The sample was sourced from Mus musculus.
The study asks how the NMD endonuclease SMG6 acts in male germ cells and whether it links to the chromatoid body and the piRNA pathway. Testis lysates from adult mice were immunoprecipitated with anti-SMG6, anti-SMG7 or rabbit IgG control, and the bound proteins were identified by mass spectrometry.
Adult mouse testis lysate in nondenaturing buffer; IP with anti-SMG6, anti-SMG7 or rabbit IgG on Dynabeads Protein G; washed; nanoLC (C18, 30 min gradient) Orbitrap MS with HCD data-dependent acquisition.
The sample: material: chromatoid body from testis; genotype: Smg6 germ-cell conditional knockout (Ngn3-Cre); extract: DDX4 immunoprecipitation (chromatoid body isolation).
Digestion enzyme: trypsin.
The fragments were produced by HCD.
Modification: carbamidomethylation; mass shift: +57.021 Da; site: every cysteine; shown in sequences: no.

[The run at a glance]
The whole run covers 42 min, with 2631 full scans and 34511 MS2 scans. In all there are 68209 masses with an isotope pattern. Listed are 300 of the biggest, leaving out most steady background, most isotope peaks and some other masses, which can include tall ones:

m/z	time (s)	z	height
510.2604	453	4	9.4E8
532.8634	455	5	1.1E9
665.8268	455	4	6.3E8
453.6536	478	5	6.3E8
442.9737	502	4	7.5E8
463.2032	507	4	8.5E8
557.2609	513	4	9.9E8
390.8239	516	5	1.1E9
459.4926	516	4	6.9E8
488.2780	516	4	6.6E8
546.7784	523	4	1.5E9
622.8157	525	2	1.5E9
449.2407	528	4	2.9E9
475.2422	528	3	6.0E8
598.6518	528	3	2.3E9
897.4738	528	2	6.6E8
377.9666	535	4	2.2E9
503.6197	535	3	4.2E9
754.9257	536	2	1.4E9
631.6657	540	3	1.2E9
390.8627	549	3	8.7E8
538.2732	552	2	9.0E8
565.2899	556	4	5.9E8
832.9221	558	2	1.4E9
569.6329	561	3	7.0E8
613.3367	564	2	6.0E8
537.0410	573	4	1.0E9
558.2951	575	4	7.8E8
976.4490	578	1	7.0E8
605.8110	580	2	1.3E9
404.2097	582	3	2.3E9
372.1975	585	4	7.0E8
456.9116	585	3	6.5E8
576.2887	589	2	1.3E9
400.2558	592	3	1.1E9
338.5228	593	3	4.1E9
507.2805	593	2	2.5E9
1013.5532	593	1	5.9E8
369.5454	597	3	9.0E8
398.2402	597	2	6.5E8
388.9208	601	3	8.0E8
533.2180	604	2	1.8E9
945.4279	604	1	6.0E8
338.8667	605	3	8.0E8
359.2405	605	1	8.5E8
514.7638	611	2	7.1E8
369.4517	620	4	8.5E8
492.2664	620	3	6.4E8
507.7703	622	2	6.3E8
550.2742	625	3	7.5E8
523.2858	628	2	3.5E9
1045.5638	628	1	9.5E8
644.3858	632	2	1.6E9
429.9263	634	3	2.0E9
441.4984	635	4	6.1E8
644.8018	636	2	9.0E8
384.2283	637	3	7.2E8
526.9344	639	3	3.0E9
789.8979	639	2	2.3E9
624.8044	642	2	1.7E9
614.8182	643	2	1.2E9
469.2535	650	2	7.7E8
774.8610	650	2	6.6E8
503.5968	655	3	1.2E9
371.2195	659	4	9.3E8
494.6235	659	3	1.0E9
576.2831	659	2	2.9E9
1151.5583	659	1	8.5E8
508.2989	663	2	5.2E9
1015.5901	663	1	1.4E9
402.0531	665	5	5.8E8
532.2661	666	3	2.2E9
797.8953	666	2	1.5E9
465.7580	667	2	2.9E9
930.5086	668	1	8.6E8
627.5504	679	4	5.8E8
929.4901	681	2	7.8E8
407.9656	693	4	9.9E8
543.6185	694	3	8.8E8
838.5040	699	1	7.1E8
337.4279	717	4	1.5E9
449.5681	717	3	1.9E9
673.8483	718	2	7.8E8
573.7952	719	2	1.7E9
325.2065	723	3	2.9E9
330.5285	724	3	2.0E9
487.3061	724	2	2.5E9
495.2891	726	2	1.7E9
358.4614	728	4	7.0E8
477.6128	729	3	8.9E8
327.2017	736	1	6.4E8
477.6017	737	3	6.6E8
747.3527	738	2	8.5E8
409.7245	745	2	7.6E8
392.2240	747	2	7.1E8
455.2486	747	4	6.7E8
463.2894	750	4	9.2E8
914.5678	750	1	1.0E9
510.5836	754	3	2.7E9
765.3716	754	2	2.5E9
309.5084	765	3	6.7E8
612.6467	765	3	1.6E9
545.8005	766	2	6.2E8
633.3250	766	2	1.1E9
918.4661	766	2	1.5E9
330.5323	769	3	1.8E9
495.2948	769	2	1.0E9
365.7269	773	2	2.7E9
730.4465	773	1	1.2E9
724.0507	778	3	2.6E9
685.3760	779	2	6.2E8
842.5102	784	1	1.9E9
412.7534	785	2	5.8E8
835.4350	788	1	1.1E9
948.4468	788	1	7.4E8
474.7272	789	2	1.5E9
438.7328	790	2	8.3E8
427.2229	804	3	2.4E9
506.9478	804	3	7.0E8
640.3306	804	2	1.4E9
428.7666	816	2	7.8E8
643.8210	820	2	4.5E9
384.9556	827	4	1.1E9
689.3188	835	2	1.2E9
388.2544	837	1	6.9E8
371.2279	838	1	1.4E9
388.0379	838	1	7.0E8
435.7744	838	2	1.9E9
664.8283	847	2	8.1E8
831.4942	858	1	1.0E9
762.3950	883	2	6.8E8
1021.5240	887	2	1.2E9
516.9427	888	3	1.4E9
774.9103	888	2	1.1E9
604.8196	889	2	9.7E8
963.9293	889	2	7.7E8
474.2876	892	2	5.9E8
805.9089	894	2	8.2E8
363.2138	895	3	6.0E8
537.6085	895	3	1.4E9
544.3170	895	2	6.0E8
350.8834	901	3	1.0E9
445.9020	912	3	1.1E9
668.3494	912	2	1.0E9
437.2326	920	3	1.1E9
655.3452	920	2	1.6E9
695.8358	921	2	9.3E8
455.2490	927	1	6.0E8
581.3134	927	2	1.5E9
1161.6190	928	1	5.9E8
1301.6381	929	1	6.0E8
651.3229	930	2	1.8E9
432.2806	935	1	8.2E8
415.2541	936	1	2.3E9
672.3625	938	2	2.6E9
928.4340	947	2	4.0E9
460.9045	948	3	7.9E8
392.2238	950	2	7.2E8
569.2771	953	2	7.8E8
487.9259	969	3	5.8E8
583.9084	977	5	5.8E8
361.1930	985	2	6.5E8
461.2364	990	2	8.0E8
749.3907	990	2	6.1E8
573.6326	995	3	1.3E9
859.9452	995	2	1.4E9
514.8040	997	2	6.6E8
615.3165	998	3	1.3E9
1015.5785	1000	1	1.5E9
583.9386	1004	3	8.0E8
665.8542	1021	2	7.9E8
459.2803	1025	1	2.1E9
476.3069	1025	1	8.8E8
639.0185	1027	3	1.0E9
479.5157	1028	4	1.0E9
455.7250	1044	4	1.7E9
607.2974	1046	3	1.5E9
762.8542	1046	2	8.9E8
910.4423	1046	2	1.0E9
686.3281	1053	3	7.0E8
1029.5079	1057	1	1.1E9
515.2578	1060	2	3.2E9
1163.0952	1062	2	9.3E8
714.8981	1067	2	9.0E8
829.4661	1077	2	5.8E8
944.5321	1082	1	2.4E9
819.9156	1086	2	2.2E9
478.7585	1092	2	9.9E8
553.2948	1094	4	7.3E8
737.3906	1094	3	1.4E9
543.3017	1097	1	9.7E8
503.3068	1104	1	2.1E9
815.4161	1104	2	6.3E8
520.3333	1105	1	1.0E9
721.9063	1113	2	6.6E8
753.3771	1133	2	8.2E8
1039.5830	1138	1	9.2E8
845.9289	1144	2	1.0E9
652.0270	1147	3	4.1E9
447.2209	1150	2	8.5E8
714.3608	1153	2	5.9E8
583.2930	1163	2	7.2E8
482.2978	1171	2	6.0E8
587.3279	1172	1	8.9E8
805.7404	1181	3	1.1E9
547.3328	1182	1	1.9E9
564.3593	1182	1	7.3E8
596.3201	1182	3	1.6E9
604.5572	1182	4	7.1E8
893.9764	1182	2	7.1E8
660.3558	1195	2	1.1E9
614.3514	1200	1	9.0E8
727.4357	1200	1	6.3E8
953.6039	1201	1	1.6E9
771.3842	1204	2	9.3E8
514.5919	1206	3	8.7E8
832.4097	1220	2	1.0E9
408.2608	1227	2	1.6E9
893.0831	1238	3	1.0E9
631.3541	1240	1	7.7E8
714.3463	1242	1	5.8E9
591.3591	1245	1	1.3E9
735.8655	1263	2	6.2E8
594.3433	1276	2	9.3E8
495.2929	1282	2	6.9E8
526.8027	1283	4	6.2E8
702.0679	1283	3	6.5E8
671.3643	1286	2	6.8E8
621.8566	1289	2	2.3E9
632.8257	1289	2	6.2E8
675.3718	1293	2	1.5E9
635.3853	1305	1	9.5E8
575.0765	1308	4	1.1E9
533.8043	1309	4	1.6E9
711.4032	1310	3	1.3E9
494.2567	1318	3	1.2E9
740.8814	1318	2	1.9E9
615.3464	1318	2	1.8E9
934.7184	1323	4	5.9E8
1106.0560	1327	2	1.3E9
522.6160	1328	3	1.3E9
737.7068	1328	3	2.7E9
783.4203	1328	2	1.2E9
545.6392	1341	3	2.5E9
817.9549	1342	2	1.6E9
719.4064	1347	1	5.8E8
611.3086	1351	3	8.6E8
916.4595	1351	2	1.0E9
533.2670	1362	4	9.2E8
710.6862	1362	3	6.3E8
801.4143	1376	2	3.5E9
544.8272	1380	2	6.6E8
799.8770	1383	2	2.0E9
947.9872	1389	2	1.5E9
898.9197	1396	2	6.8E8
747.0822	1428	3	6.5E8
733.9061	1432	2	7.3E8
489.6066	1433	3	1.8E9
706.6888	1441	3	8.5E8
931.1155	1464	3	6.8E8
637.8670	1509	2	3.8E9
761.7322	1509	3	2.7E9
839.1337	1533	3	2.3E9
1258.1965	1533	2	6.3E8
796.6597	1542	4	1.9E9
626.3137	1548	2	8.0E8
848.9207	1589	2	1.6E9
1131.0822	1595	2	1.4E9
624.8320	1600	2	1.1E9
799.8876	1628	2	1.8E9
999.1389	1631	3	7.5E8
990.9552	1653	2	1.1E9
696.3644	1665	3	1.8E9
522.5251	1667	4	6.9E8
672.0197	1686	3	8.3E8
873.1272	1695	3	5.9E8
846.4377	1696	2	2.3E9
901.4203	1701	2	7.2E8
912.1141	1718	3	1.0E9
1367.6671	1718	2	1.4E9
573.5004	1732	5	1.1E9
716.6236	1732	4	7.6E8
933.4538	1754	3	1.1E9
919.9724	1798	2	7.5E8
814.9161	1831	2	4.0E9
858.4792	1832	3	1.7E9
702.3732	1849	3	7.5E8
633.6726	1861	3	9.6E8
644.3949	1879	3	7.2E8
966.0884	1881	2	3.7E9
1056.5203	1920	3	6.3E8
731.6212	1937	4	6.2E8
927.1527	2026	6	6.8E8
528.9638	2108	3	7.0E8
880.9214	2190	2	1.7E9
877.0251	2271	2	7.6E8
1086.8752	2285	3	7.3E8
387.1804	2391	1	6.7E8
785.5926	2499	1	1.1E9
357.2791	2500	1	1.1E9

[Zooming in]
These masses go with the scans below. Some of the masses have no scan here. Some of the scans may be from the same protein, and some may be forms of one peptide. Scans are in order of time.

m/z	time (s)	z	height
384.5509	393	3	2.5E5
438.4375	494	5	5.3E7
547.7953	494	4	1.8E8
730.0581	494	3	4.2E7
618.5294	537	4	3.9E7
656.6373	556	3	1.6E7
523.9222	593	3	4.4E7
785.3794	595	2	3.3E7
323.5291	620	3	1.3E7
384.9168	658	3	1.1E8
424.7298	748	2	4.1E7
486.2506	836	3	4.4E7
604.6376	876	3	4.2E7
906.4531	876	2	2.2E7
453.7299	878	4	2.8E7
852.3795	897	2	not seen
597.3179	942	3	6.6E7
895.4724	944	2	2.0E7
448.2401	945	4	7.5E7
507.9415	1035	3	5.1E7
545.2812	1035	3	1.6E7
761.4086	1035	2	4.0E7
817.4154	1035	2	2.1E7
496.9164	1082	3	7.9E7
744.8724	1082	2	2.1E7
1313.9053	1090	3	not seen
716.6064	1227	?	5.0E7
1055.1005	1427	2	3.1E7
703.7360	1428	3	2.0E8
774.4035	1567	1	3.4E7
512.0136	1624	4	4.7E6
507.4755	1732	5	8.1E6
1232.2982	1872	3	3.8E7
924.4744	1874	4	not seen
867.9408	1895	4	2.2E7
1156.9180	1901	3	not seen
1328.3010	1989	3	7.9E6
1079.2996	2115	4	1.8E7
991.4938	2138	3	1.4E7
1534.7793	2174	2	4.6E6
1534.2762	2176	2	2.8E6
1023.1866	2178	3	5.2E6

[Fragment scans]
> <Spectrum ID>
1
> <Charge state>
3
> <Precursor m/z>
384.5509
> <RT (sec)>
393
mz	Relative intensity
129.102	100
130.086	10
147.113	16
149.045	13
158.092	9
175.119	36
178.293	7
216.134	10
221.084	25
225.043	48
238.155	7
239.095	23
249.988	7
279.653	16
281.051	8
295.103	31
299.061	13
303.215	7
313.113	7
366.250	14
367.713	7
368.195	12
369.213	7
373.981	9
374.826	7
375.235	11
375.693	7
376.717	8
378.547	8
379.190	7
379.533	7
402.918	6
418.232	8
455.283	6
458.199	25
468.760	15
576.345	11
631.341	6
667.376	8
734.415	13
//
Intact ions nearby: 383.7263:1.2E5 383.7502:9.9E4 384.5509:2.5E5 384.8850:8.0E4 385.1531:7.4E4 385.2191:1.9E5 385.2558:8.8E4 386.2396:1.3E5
Matches: {"SKTTSASSVKR": "99%"}
Peak labels: 158.092 y1-NH3 | 175.119 y1 | 216.134 b2 | 279.653 b6-H2O^2 | 303.215 y2 | 367.713 y7^2 | 378.547 p-H2O^3 | 418.232 b4 | 468.760 y9^2 | 576.345 y5 | 734.415 y7

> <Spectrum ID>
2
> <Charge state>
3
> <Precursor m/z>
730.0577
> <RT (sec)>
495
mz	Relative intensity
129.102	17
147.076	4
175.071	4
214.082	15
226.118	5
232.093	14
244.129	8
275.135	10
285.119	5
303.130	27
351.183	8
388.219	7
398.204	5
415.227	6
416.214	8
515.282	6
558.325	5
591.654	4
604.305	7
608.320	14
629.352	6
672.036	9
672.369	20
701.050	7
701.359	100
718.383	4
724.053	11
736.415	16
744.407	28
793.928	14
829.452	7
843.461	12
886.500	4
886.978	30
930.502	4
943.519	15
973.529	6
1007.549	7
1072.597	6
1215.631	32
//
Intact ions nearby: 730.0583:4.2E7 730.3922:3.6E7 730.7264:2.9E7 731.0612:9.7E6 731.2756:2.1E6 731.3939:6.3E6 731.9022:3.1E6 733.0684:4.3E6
Matches: {"SSGALSVDKKPTSTKPSSSAPR": "99%"}
Peak labels: 147.076 a2 | 175.071 b2 | 214.082 b3-H2O | 232.093 b3 | 244.129 int. DK | 275.135 a4 | 285.119 b4-H2O | 303.130 b4 | 351.183 y7^2 | 388.219 a5 | 398.204 b5-H2O | 415.227 y8^2 | 416.214 b5 | 515.282 int. PTSTK | 604.305 y6 | 608.320 y12^2 | 672.036 y20^3 | 672.369 y13^2 | 701.050 y21^3 | 701.359 y7 | 724.053 p-H2O^3 | 736.415 y14^2 | 744.407 b15^2 | 793.928 y15^2 | 829.452 y8 | 843.461 y16^2 | 886.978 y17^2 | 930.502 y9 | 943.519 y18^2 | 973.529 b10 | 1007.549 y20^2 | 1215.631 y12

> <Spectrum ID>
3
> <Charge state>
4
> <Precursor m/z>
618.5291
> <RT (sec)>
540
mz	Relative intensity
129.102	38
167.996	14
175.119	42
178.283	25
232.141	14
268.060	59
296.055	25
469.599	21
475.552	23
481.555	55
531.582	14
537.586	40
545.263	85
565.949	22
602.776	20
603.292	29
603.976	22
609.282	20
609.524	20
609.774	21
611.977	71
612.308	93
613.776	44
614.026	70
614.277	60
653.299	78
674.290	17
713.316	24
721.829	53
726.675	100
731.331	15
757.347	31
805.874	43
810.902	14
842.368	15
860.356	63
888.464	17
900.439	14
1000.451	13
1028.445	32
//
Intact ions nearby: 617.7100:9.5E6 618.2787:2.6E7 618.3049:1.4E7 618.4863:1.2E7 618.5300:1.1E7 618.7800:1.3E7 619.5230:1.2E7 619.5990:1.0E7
Matches: {"ECGRDLEPAHTDSRDQSFGHR picked at isotope +1": "90%"}
Peak labels: 175.119 y1 | 481.555 y12^3 | 537.586 y14^3 | 545.263 y9^2 | 602.776 y10^2 | 613.776 p-H2O^4 | 614.026 p-NH3^4 | 614.277 p-NH3^4+i | 653.299 y11^2 | 721.829 y12^2 | 757.347 y13^2 | 805.874 y14^2 | 860.356 b7 | 1000.451 a9 | 1028.445 b9

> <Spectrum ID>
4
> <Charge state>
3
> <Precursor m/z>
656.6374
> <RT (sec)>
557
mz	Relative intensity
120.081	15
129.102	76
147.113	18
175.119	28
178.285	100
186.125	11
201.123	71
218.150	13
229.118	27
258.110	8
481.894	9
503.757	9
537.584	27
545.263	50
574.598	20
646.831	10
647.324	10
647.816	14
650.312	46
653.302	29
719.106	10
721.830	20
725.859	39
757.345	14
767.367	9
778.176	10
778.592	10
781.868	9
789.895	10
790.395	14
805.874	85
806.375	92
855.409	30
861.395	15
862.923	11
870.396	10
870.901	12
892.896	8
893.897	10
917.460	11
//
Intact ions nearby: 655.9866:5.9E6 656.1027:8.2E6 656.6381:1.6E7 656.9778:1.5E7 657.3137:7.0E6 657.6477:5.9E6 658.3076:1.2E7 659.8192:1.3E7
Matches: {"DLEPAHTDSRDQSFGHR": "90%"}
Peak labels: 120.081 immonium F | 175.119 y1 | 201.123 a2 | 229.118 b2 | 537.584 y14^3 | 545.263 y9^2 | 653.302 y11^2 | 721.830 y12^2 | 757.345 y13^2 | 805.874 y14^2 | 806.375 y14^2+i | 861.395 y15-H2O^2 | 870.396 y15^2 | 870.901 y15^2+i

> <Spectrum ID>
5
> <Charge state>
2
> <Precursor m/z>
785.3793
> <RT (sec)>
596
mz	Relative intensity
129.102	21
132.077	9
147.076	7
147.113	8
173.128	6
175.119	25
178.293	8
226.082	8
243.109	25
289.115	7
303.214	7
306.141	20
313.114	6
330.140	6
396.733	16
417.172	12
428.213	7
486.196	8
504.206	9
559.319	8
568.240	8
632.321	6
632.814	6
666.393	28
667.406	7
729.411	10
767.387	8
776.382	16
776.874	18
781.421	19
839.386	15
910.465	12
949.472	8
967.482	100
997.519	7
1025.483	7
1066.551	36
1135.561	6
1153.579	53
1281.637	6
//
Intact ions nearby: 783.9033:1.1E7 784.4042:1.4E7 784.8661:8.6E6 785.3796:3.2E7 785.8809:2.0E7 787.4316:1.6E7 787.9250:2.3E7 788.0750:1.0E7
Matches: {"SSNQSVGEDSYLRK": "99%"}
Peak labels: 129.102 y1-H2O | 147.076 a2 | 147.113 y1 | 243.109 int. NQ | 289.115 b3 | 303.214 y2 | 330.140 int. SNQ | 417.172 b4 | 486.196 b5-H2O | 504.206 b5 | 632.321 y11-H2O^2 | 632.814 y11-NH3^2 | 666.393 y5 | 781.421 y6 | 910.465 y7 | 949.472 y8-H2O | 967.482 y8 | 1066.551 y9 | 1153.579 y10 | 1281.637 y11

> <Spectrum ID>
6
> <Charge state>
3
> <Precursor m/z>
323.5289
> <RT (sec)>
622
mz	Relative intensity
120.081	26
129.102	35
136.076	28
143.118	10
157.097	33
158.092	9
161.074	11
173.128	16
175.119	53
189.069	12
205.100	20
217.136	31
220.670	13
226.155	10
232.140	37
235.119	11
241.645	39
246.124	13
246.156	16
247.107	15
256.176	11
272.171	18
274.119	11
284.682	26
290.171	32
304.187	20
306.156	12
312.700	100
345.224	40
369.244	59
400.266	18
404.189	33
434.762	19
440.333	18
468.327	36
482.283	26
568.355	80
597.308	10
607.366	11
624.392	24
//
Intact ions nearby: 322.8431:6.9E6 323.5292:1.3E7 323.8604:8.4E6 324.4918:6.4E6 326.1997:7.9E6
Matches: {"VGMIPAPKR": "99%"}
Peak labels: 129.102 a2 | 157.097 b2 | 158.092 y1-NH3 | 175.119 y1 | 284.682 y5^2 | 400.266 y3 | 568.355 y5

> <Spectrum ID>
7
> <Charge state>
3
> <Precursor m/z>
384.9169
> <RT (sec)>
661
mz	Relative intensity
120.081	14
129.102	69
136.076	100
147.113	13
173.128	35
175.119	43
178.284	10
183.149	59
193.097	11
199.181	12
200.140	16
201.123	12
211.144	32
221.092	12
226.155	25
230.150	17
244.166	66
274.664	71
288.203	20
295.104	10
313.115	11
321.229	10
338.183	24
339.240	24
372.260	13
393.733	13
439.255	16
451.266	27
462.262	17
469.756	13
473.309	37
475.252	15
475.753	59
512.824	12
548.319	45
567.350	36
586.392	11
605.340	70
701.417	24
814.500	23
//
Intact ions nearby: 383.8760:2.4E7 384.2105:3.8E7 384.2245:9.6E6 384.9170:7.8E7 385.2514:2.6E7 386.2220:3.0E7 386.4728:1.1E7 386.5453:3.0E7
Matches: {"KPIIDITKPK": "99%"}
Peak labels: 129.102 y1-H2O | 147.113 y1 | 226.155 b2 | 244.166 y2 | 321.229 b3-H2O | 339.240 b3 | 372.260 y3 | 439.255 int. PIID | 473.309 y4 | 512.824 y9^2 | 567.350 b5 | 586.392 y5 | 701.417 y6 | 814.500 y7

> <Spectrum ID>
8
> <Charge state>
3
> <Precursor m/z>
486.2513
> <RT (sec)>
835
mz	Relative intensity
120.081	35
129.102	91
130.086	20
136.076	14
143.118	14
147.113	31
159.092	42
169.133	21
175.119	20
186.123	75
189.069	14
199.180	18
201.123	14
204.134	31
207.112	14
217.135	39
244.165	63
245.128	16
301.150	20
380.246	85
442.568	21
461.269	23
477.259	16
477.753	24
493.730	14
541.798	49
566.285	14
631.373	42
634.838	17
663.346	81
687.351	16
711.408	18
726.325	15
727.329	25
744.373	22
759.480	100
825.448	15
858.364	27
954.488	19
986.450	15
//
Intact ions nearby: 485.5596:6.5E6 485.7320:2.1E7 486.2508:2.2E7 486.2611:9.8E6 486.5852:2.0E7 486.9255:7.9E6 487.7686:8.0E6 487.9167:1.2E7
Matches: {"MGWKEGHGLGSLGK": "99%"}
Peak labels: 129.102 y1-H2O | 130.086 y1-NH3 | 147.113 y1 | 159.092 immonium W | 186.123 y2-H2O | 189.069 b2 | 204.134 y2 | 442.568 y13^3 | 461.269 y5 | 477.753 y10^2 | 541.798 y11^2 | 631.373 y7 | 634.838 y12^2 | 663.346 y13^2 | 825.448 y9 | 954.488 y10

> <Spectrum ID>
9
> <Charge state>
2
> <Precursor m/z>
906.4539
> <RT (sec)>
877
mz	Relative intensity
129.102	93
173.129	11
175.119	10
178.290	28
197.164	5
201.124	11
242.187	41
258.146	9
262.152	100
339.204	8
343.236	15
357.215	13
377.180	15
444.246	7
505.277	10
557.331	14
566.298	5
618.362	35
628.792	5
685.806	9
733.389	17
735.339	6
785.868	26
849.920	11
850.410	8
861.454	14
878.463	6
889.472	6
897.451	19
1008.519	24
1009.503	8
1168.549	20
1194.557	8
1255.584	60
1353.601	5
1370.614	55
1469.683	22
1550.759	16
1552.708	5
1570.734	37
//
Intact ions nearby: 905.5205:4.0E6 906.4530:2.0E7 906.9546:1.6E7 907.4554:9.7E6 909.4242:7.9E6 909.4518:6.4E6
Matches: {"LKTVDSCFQDLKDSR": "99%"}
Peak labels: 173.129 int. TV-CO | 175.119 y1 | 201.124 int. TV | 242.187 b2 | 262.152 y2 | 343.236 b3 | 357.215 int. DLK | 377.180 y3 | 444.246 int. KTVD | 505.277 y4 | 557.331 b5 | 618.362 y5 | 685.806 y11^2 | 733.389 y6 | 735.339 y12^2 | 785.868 y13^2 | 849.920 y14^2 | 861.454 y7 | 897.451 p-H2O^2 | 1008.519 y8 | 1168.549 y9 | 1194.557 b10 | 1255.584 y10 | 1353.601 y11-NH3 | 1370.614 y11 | 1469.683 y12 | 1550.759 b13 | 1552.708 y13-H2O | 1570.734 y13

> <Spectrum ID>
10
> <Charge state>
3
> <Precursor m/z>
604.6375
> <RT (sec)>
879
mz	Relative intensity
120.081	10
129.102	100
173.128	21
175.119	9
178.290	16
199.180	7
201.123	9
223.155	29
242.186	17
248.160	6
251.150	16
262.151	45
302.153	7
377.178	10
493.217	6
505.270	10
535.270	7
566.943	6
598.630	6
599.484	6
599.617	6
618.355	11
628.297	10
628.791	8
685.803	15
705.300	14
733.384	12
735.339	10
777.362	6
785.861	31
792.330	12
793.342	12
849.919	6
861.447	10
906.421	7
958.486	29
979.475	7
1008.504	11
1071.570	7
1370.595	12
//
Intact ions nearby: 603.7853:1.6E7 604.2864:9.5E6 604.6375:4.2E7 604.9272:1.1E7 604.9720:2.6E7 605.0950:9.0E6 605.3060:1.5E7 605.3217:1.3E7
The same neutral mass as scan 9, in a different charge state and at about the same time. Shared peaks include scan 9's y6, y7, y8, y11, y11^2, y12^2, y13^2 and y14^2.
Matches: {"LKTVDSCFQDLKDSR": "99%"}
Peak labels: 120.081 immonium F | 173.128 int. TV-CO | 175.119 y1 | 201.123 int. TV | 242.186 b2 | 262.151 y2 | 377.178 y3 | 505.270 y4 | 566.943 y14^3 | 598.630 p-H2O^3 | 618.355 y5 | 628.297 y10^2 | 685.803 y11^2 | 733.384 y6 | 735.339 y12^2 | 785.861 y13^2 | 849.919 y14^2 | 861.447 y7 | 1008.504 y8 | 1370.595 y11

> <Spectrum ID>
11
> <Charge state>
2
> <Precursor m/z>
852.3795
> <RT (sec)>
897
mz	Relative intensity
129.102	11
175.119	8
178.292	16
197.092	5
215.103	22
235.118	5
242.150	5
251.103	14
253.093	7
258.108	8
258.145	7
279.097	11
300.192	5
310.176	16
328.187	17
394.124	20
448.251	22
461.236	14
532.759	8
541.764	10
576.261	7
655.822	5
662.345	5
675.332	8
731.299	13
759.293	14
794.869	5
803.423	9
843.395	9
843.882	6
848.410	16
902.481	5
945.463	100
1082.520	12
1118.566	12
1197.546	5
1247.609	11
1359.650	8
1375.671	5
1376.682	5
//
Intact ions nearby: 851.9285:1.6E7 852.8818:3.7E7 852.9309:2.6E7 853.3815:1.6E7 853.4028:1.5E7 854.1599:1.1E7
Matches: {"DYDLDHPGEVDSVSR": "99%"}
Peak labels: 175.119 y1 | 215.103 int. VD | 235.118 int. HP | 251.103 a2 | 253.093 int. DH | 279.097 b2 | 394.124 b3 | 448.251 y4 | 532.759 y10-H2O^2 | 541.764 y10^2 | 655.822 y12^2 | 662.345 y6 | 731.299 a6 | 759.293 b6 | 794.869 y14^2 | 848.410 y8 | 945.463 y9 | 1082.520 y10 | 1197.546 y11

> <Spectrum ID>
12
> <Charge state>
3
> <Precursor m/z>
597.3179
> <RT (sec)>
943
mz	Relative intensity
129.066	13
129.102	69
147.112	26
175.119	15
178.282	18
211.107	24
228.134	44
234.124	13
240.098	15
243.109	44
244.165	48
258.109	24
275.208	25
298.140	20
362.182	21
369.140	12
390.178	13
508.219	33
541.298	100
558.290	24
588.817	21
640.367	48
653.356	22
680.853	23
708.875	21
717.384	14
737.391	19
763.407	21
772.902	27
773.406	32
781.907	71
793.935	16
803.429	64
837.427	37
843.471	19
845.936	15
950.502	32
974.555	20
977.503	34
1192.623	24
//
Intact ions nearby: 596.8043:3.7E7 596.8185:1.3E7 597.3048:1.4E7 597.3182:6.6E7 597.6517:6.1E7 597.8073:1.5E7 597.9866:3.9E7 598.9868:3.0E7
Matches: {"VQEQLSMAEKELEKK": "99%"}
Peak labels: 129.102 y1-H2O | 147.112 y1 | 211.107 b2-NH3 | 228.134 b2 | 275.208 y2 | 653.356 y11^2 | 708.875 y12-NH3^2 | 717.384 y12^2 | 772.902 y13-H2O^2 | 773.406 y13-H2O^2+i | 781.907 y13^2 | 837.427 y14-NH3^2 | 845.936 y14^2 | 974.555 y8 | 1192.623 y10
Probable second peptide in the scan: AGNFYVPAEPK, charge 2, m/z 596.80; its peaks: 129.066 b2 | 243.109 b3 | 244.165 y2 | 390.178 b4 | 541.298 y5 | 640.367 y6 | 803.429 y7 | 950.502 y8

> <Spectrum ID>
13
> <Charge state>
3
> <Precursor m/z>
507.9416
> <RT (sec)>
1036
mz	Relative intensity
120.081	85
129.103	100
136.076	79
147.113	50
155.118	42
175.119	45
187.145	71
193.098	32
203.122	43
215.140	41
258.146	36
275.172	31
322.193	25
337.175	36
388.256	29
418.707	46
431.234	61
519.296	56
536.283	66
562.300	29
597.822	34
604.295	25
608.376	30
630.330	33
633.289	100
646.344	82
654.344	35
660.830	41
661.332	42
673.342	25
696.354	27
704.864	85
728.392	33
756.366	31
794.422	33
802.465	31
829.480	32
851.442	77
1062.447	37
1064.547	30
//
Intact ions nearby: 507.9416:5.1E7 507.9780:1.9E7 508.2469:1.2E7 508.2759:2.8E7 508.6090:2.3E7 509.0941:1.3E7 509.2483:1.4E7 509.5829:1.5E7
Matches: {"LTDKNVGFQMLQK": "99%"}
Peak labels: 120.081 immonium F | 129.103 y1-H2O | 147.113 y1 | 187.145 a2 | 215.140 b2 | 258.146 y2-NH3 | 275.172 y2 | 388.256 y3 | 519.296 y4 | 630.330 y5-NH3 | 654.344 y11^2 | 696.354 y12-NH3^2 | 704.864 y12^2 | 728.392 b7 | 794.422 y6 | 851.442 y7 | 1064.547 y9

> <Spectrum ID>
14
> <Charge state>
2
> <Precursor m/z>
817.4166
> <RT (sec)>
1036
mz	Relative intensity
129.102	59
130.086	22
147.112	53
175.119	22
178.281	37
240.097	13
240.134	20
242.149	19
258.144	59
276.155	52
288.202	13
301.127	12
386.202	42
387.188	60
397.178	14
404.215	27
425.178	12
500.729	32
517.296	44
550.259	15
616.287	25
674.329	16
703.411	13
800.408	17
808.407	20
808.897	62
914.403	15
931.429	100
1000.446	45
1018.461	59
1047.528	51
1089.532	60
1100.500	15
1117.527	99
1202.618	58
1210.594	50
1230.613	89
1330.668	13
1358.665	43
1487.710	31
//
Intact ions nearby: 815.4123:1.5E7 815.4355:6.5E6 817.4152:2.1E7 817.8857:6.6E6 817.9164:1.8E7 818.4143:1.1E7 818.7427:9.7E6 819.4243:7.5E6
Matches: {"RMAQESLDSVLQEK": "99%"}
Peak labels: 129.102 y1-H2O | 130.086 y1-NH3 | 147.112 y1 | 242.149 int. LQ | 258.144 y2-H2O | 276.155 y2 | 386.202 y3-H2O | 387.188 y3-NH3 | 404.215 y3 | 500.729 b9-H2O^2 | 517.296 y4 | 550.259 b10-H2O^2 | 616.287 b5 | 800.408 y7-H2O | 808.407 p-H2O^2 | 808.897 p-NH3^2 | 914.403 b8-NH3 | 931.429 b8 | 1000.446 b9-H2O | 1018.461 b9 | 1089.532 a10 | 1100.500 b10-NH3 | 1117.527 b10 | 1202.618 a11 | 1230.613 b11 | 1330.668 a12 | 1358.665 b12 | 1487.710 b13

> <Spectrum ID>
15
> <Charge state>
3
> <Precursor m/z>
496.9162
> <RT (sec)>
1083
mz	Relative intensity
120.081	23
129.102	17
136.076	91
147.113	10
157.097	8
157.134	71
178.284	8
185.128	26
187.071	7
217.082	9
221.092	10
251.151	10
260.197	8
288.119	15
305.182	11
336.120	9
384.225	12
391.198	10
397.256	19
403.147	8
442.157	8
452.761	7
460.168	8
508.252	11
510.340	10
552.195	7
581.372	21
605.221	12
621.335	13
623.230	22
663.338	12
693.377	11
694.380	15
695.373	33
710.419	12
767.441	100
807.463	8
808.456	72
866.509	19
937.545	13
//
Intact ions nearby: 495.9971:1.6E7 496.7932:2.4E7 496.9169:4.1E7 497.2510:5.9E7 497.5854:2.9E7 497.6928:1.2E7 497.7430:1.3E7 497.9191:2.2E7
Matches: {"YGDSEAVGEALHLK": "99%"}
Peak labels: 129.102 y1-H2O | 136.076 immonium Y | 147.113 y1 | 157.097 int. VG | 157.134 int. AL-CO | 185.128 int. AL | 187.071 int. GE | 217.082 int. SE | 221.092 b2 | 251.151 int. LH | 260.197 y2 | 288.119 int. SEA | 336.120 b3 | 384.225 y7^2 | 397.256 y3 | 403.147 int. DSEA | 510.340 y4 | 552.195 b5 | 581.372 y5 | 605.221 b6-H2O | 623.230 b6 | 663.338 y13^2 | 710.419 y6 | 767.441 y7 | 866.509 y8 | 937.545 y9

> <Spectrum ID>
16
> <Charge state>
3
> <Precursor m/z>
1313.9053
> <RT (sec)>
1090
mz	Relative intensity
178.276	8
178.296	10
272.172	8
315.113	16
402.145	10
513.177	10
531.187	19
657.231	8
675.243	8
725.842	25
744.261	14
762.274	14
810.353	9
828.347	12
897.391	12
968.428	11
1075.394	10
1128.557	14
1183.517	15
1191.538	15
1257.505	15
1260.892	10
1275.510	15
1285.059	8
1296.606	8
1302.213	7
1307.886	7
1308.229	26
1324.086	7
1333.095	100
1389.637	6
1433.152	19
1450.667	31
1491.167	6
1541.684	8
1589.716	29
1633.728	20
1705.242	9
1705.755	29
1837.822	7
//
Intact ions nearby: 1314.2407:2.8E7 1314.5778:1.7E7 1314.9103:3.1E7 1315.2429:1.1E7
Matches: {"CPGSEGSSPTDSIPGEGSREDQASTPGLSQASSGSCFPR": "90%"}
Peak labels: 272.172 y2 | 315.113 b3 | 402.145 b4 | 513.177 b5-H2O | 531.187 b5 | 657.231 b7-H2O | 675.243 b7 | 725.842 y14^2 | 744.261 b8-H2O | 762.274 b8 | 810.353 y7 | 897.391 y8 | 968.428 y9 | 1075.394 b11 | 1183.517 y11 | 1191.538 y23^2 | 1257.505 b13-H2O | 1275.510 b13 | 1285.059 b26-H2O^2 | 1296.606 y12 | 1307.886 p-H2O^3 | 1308.229 p-NH3^3 | 1324.086 y26-H2O^2 | 1333.095 y26^2 | 1389.637 y27^2 | 1433.152 y28^2 | 1450.667 y14 | 1589.716 y31^2 | 1705.242 y34^2 | 1705.755 y34^2+i | 1837.822 y18

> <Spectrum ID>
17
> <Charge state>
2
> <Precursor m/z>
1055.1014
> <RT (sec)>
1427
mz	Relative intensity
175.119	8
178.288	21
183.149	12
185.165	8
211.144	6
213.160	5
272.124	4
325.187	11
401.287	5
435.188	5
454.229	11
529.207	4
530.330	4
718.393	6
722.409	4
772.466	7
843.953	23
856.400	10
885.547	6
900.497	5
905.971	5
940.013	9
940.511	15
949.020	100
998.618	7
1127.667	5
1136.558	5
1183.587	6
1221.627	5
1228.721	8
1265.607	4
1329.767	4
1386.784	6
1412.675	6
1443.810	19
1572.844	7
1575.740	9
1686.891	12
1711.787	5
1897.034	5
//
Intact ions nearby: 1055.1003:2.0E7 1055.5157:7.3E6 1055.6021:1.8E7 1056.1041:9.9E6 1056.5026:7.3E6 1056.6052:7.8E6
Matches: {"LVPINEGGTTELLNKEILR": "99%"}
Peak labels: 175.119 y1 | 183.149 int. PI-CO | 185.165 a2 | 211.144 int. PI | 213.160 b2 | 325.187 int. PIN | 401.287 y3 | 454.229 int. PINE | 530.330 y4 | 722.409 y13^2 | 772.466 y6 | 843.953 y15^2 | 885.547 y7 | 900.497 y16^2 | 940.013 y17-H2O^2 | 940.511 y17-NH3^2 | 949.020 y17^2 | 998.618 y8 | 1127.667 y9 | 1228.721 y10 | 1329.767 y11 | 1386.784 y12 | 1443.810 y13 | 1572.844 y14 | 1686.891 y15 | 1897.034 y17

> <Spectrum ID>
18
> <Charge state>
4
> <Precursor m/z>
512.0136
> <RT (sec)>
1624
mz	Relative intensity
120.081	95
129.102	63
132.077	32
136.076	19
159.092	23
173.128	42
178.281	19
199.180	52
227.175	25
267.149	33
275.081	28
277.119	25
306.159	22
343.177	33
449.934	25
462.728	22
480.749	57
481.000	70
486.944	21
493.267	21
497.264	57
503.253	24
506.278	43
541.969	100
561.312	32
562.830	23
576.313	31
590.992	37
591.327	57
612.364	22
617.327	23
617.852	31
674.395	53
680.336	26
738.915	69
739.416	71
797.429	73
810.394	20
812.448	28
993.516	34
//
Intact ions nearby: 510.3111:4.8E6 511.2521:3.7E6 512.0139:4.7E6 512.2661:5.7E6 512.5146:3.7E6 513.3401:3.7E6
Matches: {"NCFFEIIKPFDKSIMR": "99%"}
Peak labels: 120.081 immonium F | 199.180 int. II-CO | 227.175 int. II | 275.081 b2 | 277.119 int. FE | 306.159 y2 | 449.934 y11^3 | 497.264 y8^2 | 506.278 y4 | 541.969 y13^3 | 561.312 y9^2 | 590.992 y14^3 | 591.327 y14^3+i | 617.852 y10^2 | 674.395 y11^2 | 738.915 y12^2 | 739.416 y12^2+i | 812.448 y13^2 | 993.516 y8

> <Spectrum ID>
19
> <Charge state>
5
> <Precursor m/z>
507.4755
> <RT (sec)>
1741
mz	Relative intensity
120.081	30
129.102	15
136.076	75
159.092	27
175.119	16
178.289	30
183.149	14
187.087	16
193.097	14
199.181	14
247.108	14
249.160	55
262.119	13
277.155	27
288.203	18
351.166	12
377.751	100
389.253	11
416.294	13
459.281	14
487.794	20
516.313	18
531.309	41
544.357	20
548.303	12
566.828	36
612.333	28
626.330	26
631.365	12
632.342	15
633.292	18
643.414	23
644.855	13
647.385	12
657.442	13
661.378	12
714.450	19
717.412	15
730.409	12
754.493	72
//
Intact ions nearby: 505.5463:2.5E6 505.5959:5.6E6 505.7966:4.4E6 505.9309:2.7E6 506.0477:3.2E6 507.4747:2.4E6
Matches: {"EYIDHLKAWLMASGYPLQLKR picked at isotope +1": "99%"}
Peak labels: 136.076 immonium Y | 159.092 immonium W | 175.119 y1 | 249.160 int. YI-CO | 277.155 int. YI | 377.751 y6^2 | 416.294 y3 | 459.281 y7^2 | 487.794 y8^2 | 531.309 y9^2 | 544.357 y4 | 566.828 y10^2 | 626.330 b10-H2O^2 | 632.342 y11^2 | 657.442 y5 | 754.493 y6

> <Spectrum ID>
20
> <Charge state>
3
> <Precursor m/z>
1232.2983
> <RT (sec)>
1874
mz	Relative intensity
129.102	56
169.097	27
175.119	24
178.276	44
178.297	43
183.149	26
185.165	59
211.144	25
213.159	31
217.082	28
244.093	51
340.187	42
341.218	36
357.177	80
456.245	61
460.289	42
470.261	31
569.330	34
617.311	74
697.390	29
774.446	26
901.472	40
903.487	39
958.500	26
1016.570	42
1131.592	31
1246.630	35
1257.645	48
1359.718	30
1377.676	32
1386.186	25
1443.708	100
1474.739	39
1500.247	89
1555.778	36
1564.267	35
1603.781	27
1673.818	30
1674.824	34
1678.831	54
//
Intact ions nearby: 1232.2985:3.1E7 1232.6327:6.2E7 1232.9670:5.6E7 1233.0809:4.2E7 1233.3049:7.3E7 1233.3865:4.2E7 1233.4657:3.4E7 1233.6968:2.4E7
Matches: {"VLQDLQLDQENQQDLLKAQDLDDLENTVATLR": "99%"}
Peak labels: 175.119 y1 | 185.165 a2 | 213.159 b2 | 341.218 b3 | 357.177 int. LQD | 456.245 b4 | 460.289 y4 | 470.261 int. LQDL | 569.330 b5 | 697.390 b6 | 774.446 y7 | 901.472 y16^2 | 903.487 y8 | 1016.570 y9 | 1131.592 y10 | 1246.630 y11 | 1359.718 y12 | 1474.739 y13 | 1673.818 y15 | 1674.824 y15+i

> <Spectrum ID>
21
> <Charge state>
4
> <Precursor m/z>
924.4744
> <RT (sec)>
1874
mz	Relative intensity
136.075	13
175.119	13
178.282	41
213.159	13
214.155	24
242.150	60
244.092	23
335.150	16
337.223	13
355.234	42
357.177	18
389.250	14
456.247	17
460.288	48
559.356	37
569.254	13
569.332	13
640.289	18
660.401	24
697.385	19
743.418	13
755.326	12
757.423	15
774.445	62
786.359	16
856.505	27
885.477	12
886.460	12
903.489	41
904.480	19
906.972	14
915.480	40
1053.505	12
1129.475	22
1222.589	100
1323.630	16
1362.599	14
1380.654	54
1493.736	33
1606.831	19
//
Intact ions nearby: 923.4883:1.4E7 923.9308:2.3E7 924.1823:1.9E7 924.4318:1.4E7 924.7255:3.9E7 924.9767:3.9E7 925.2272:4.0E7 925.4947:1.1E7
The same neutral mass as scan 20, at another charge and at about the same time. Recurring here: that scan's b2, b4, b5, b6, y1, y4, y7 and y8.
Matches: {"VLQDLQLDQENQQDLLKAQDLDDLENTVATLR": "90%"}
Peak labels: 175.119 y1 | 213.159 b2 | 355.234 int. LQL | 357.177 int. LQD | 389.250 y3 | 456.247 b4 | 460.288 y4 | 559.356 y5 | 569.332 b5 | 660.401 y6 | 697.385 b6 | 757.423 y7-NH3 | 774.445 y7 | 885.477 y8-H2O | 886.460 y8-NH3 | 903.489 y8

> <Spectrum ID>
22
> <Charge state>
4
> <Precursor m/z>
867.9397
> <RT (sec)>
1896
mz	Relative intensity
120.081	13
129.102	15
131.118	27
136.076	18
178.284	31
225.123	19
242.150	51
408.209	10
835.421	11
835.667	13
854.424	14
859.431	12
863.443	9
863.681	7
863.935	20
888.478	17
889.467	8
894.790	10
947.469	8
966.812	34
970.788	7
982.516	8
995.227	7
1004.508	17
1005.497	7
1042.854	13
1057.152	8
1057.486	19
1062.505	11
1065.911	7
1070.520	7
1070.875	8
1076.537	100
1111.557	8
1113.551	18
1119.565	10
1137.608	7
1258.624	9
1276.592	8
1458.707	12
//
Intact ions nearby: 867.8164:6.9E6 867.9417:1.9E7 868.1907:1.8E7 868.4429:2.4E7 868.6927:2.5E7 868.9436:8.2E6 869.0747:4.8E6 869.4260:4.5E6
Matches: {"LQTDISELENRELLEQVAEFEKAEFVSSSK": "90%"}
Peak labels: 120.081 immonium F | 129.102 y1-H2O | 225.123 b2-NH3 | 242.150 b2 | 408.209 y4 | 854.424 y8 | 863.443 p-H2O^4 | 863.681 p-NH3^4 | 863.935 p-NH3^4+i | 894.790 y23^3 | 947.469 b16-H2O^2 | 966.812 y25^3 | 982.516 y9 | 1004.508 y26^3 | 1042.854 y27^3 | 1076.537 y28^3 | 1111.557 y10 | 1258.624 y11 | 1458.707 y13

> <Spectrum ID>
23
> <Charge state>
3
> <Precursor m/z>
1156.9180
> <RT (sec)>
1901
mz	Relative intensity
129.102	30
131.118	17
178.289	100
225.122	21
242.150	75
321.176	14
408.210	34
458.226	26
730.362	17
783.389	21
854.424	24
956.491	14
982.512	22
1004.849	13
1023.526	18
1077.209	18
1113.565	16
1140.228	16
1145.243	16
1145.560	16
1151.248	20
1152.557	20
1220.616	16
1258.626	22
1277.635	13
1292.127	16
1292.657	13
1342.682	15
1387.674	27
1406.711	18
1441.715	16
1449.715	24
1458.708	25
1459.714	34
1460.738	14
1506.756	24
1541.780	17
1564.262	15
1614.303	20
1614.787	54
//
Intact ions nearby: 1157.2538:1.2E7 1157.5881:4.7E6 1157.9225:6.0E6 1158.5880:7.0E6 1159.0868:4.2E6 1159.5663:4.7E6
Same neutral mass as scan 22, in a different charge state and at about the same time. Shared peaks include scan 22's b2, y4, y8, y9, y11 and y13.
Matches: {"LQTDISELENRELLEQVAEFEKAEFVSSSK": "90%"}
Peak labels: 129.102 y1-H2O | 225.122 b2-NH3 | 242.150 b2 | 321.176 y3 | 408.210 y4 | 458.226 b4 | 783.389 y7 | 854.424 y8 | 956.491 b16^2 | 982.512 y9 | 1151.248 p-NH3^3 | 1220.616 y21^2 | 1258.626 y11 | 1387.674 y12 | 1449.715 y25^2 | 1458.708 y13 | 1459.714 y13+i | 1541.780 b13 | 1614.303 y28^2

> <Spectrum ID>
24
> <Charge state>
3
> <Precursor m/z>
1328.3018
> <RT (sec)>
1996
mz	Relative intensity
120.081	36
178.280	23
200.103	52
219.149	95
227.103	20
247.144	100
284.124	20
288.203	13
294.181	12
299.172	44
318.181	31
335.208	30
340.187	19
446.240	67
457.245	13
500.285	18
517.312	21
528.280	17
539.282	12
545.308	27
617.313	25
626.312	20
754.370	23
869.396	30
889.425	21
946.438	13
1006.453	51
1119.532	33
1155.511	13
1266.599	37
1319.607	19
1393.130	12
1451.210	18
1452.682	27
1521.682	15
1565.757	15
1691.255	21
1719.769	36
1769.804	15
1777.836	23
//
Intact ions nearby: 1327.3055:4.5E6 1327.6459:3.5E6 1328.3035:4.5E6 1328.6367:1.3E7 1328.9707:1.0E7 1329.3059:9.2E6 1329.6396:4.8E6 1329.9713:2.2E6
Matches: {"FVAQVGPEIEQFSIENSTDNPDLWFLHDQSSSAFK": "99%"}
Peak labels: 120.081 immonium F | 200.103 int. AQ | 219.149 a2 | 227.103 int. PE | 247.144 b2 | 284.124 int. GPE | 294.181 y2 | 299.172 int. VAQ | 318.181 b3 | 340.187 int. PEI | 446.240 b4 | 517.312 a5 | 528.280 b5-NH3 | 539.282 y5 | 545.308 b5 | 626.312 y6 | 754.370 y7 | 869.396 y8 | 889.425 y15^2 | 946.438 y16^2 | 1006.453 y9 | 1119.532 y10 | 1266.599 y11 | 1319.607 y23^2 | 1393.130 y24^2 | 1452.682 y12 | 1521.682 y26^2 | 1565.757 y13 | 1691.255 y29^2 | 1719.769 y30^2 | 1777.836 y15

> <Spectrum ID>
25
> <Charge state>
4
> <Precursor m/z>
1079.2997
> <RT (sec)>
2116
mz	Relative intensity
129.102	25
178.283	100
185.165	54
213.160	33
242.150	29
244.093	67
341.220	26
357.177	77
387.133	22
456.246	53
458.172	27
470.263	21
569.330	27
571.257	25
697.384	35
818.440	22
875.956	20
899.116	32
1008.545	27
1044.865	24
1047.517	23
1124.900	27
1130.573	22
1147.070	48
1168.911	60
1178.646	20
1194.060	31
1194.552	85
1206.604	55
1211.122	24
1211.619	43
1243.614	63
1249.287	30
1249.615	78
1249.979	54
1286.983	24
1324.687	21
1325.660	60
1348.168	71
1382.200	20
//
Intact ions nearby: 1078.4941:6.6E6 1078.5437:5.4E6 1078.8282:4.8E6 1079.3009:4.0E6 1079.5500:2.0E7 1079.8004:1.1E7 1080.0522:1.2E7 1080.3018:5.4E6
Compared with scan 20, this peptide measures about 619.30 Da heavier. The peaks in common include that scan's b2, b3, b4, b5 and b6. Shifted by that mass, divided by the ion's charge: that scan's y16^2 to 1211.122 (y21^2 here).
Matches: {"VLQDLQLDQENQQDLLKAQDLDDLENTVATLRSEFQK": "90%"}
Peak labels: 129.102 y1-H2O | 185.165 a2 | 213.160 b2 | 341.220 b3 | 357.177 int. LQD | 456.246 b4 | 470.263 int. LQDL | 569.330 b5 | 697.384 b6 | 818.440 y14^2 | 875.956 y15^2 | 1008.545 y8 | 1044.865 y27^3 | 1047.517 y18^2 | 1130.573 y29^3 | 1147.070 y20^2 | 1168.911 y30^3 | 1178.646 y10 | 1206.604 y31^3 | 1211.122 y21^2 | 1211.619 y21^2+i | 1249.287 y32^3 | 1249.615 y32^3+i | 1286.983 y33^3

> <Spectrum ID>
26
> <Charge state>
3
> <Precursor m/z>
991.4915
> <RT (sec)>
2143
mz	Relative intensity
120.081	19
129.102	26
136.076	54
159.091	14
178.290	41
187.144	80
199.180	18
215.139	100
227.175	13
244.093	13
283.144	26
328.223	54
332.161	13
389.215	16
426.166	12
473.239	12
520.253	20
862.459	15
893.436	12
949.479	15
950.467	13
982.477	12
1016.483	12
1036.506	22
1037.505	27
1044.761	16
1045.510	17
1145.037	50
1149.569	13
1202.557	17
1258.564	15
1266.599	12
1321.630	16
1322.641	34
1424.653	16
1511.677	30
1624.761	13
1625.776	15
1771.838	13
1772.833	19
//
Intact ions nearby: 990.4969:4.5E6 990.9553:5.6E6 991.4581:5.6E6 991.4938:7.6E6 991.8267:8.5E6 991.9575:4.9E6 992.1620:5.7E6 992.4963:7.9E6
Matches: {"TLLLQDPAYWFLSDESSLEYKYYK": "90%"}
Peak labels: 120.081 immonium F | 129.102 y1-H2O | 136.076 immonium Y | 159.091 immonium W | 187.144 a2 | 199.180 int. LL-CO | 215.139 b2 | 227.175 int. LL | 244.093 int. QD | 328.223 b3 | 332.161 int. PAY | 473.239 y3 | 893.436 y6 | 1145.037 y18^2 | 1202.557 y19^2 | 1424.653 y11 | 1511.677 y12 | 1624.761 y13 | 1625.776 y13+i | 1771.838 y14 | 1772.833 y14+i
Probable second peptide in the scan: YFDSFGDLSSASAIMGNAK, charge 2, m/z 990.95; its peaks: 389.215 y4 | 426.166 b3 | 520.253 y5 | 949.479 y10 | 1036.506 y11 | 1321.630 y14

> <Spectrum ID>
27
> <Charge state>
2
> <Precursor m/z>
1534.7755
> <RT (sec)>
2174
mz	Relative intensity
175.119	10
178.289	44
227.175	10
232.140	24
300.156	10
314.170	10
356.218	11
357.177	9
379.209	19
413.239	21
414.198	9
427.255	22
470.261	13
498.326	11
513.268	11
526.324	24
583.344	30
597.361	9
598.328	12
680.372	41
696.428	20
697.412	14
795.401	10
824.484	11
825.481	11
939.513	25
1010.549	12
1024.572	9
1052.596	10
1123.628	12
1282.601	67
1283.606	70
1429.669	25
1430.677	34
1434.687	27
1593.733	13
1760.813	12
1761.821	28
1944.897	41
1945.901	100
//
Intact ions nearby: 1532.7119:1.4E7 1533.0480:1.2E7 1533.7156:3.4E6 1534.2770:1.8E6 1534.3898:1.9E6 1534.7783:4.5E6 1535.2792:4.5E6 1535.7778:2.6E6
Matches: {"ILEAVGLQDIAPSPAYFPNFEDSTLFGR picked at isotope +1": "98%"}
Peak labels: 175.119 y1 | 227.175 b2 | 232.140 y2 | 300.156 int. EAV | 314.170 int. LEA | 356.218 b3 | 357.177 int. LQD | 379.209 y3 | 413.239 int. LEAV | 414.198 int. GLQD | 427.255 b4 | 470.261 int. LQDI | 498.326 a5 | 526.324 b5 | 583.344 b6 | 680.372 y6 | 696.428 b7 | 795.401 y7 | 824.484 b8 | 825.481 b8+i | 939.513 b9 | 1052.596 b10 | 1123.628 b11 | 1282.601 y11 | 1283.606 y11+i | 1429.669 y12 | 1430.677 y12+i | 1760.813 y15 | 1761.821 y15+i | 1944.897 y17 | 1945.901 y17+i

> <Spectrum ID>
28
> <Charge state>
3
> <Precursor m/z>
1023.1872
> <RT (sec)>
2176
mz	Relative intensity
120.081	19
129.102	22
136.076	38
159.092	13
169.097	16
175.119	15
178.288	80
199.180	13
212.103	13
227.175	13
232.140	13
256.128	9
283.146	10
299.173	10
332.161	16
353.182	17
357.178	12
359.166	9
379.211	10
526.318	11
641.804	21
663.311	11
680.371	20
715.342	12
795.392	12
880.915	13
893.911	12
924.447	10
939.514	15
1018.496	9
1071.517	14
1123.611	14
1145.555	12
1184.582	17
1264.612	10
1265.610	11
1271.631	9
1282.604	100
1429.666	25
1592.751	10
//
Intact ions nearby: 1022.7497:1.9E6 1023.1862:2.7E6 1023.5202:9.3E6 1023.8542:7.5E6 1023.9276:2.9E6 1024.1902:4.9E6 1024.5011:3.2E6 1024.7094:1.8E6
Matches: {"ILEAVGLQDIAPSPAYFPNFEDSTLFGR": "99%"}
Peak labels: 120.081 immonium F | 136.076 immonium Y | 169.097 int. AP | 175.119 y1 | 199.180 a2 | 212.103 int. PN | 227.175 b2 | 232.140 y2 | 256.128 int. APS | 299.173 int. GLQ | 332.161 int. PAY | 353.182 int. APSP | 357.178 int. LQD | 379.211 y3 | 526.318 b5 | 641.804 y11^2 | 663.311 int. PSPAYF | 680.371 y6 | 715.342 y12^2 | 795.392 y7 | 880.915 y15^2 | 924.447 y8 | 939.514 b9 | 1071.517 y9 | 1264.612 y11-H2O | 1265.610 y11-H2O+i | 1271.631 y23^2 | 1282.604 y11 | 1429.666 y12 | 1592.751 y13

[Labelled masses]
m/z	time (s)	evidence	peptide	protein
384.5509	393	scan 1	SKTTSASSVKR	Map4
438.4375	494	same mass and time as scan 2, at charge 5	SSGALSVDKKPTSTKPSSSAPR	Map4
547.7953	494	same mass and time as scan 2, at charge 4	SSGALSVDKKPTSTKPSSSAPR	Map4
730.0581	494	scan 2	SSGALSVDKKPTSTKPSSSAPR	Map4
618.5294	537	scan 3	ECGRDLEPAHTDSRDQSFGHR picked at isotope +1	Sugp2
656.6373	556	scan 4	DLEPAHTDSRDQSFGHR	Sugp2
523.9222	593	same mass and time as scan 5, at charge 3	SSNQSVGEDSYLRK	Sugp2
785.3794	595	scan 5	SSNQSVGEDSYLRK	Sugp2
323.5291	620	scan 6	VGMIPAPKR	Sugp2
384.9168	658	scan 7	KPIIDITKPK	Lztfl1
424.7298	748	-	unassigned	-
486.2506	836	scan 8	MGWKEGHGLGSLGK	Sugp2
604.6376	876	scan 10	LKTVDSCFQDLKDSR	Lztfl1
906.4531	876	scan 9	LKTVDSCFQDLKDSR	Lztfl1
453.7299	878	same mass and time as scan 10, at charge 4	LKTVDSCFQDLKDSR	Lztfl1
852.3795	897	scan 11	DYDLDHPGEVDSVSR	Sugp2
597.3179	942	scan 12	VQEQLSMAEKELEKK	Lztfl1
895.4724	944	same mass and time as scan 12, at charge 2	VQEQLSMAEKELEKK	Lztfl1
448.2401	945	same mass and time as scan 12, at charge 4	VQEQLSMAEKELEKK	Lztfl1
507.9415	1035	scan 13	LTDKNVGFQMLQK	Sugp2
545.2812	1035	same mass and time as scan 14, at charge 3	RMAQESLDSVLQEK	Sugp2
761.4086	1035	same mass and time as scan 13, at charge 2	LTDKNVGFQMLQK	Sugp2
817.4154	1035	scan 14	RMAQESLDSVLQEK	Sugp2
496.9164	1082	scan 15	YGDSEAVGEALHLK	Sugp2
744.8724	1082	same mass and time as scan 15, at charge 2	YGDSEAVGEALHLK	Sugp2
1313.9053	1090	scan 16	CPGSEGSSPTDSIPGEGSREDQASTPGLSQASSGSCFPR	Sugp2
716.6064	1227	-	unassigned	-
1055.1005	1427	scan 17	LVPINEGGTTELLNKEILR	Lztfl1
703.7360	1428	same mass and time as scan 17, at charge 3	LVPINEGGTTELLNKEILR	Lztfl1
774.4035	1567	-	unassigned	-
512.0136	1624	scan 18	NCFFEIIKPFDKSIMR	Sugp2
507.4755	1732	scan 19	EYIDHLKAWLMASGYPLQLKR picked at isotope +1	Sugp2
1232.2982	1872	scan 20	VLQDLQLDQENQQDLLKAQDLDDLENTVATLR	Lztfl1
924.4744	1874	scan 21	VLQDLQLDQENQQDLLKAQDLDDLENTVATLR	Lztfl1
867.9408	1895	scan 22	LQTDISELENRELLEQVAEFEKAEFVSSSK	Lztfl1
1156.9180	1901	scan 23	LQTDISELENRELLEQVAEFEKAEFVSSSK	Lztfl1
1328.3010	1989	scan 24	FVAQVGPEIEQFSIENSTDNPDLWFLHDQSSSAFK	Sugp2
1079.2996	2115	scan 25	VLQDLQLDQENQQDLLKAQDLDDLENTVATLRSEFQK	Lztfl1
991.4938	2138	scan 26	TLLLQDPAYWFLSDESSLEYKYYK	Sugp2
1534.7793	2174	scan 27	ILEAVGLQDIAPSPAYFPNFEDSTLFGR picked at isotope +1	Sugp2
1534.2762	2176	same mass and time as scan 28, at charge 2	ILEAVGLQDIAPSPAYFPNFEDSTLFGR	Sugp2
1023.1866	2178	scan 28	ILEAVGLQDIAPSPAYFPNFEDSTLFGR	Sugp2

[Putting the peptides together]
- Scans 1 and 2: 2 peptides of Microtubule-associated protein 4 (Map4, P27546). These scans cover residues 834-844 and 871-892 of its 1125 residues.
- Scans 3, 4, 5, 6, 8, 11, 13, 14, 15, 16, 18, 19, 24, 26, 27 and 28: 15 peptides of SURP and G-patch domain-containing protein 2 (Sugp2, Q8CH09). These scans cover residues 5-18, 22-35, 89-123, 181-195, 406-421, 488-536, 591-614, 777-811, 897-935, 945-953 and 994-1020 of its 1067 residues.
- Scans 7, 9, 10, 12, 17, 20, 21, 22, 23 and 25: 7 peptides of Leucine zipper transcription factor-like protein 1 (Lztfl1, Q9JHQ5). These scans cover residues 29-43, 98-156, 188-224 and 250-264 of its 299 residues.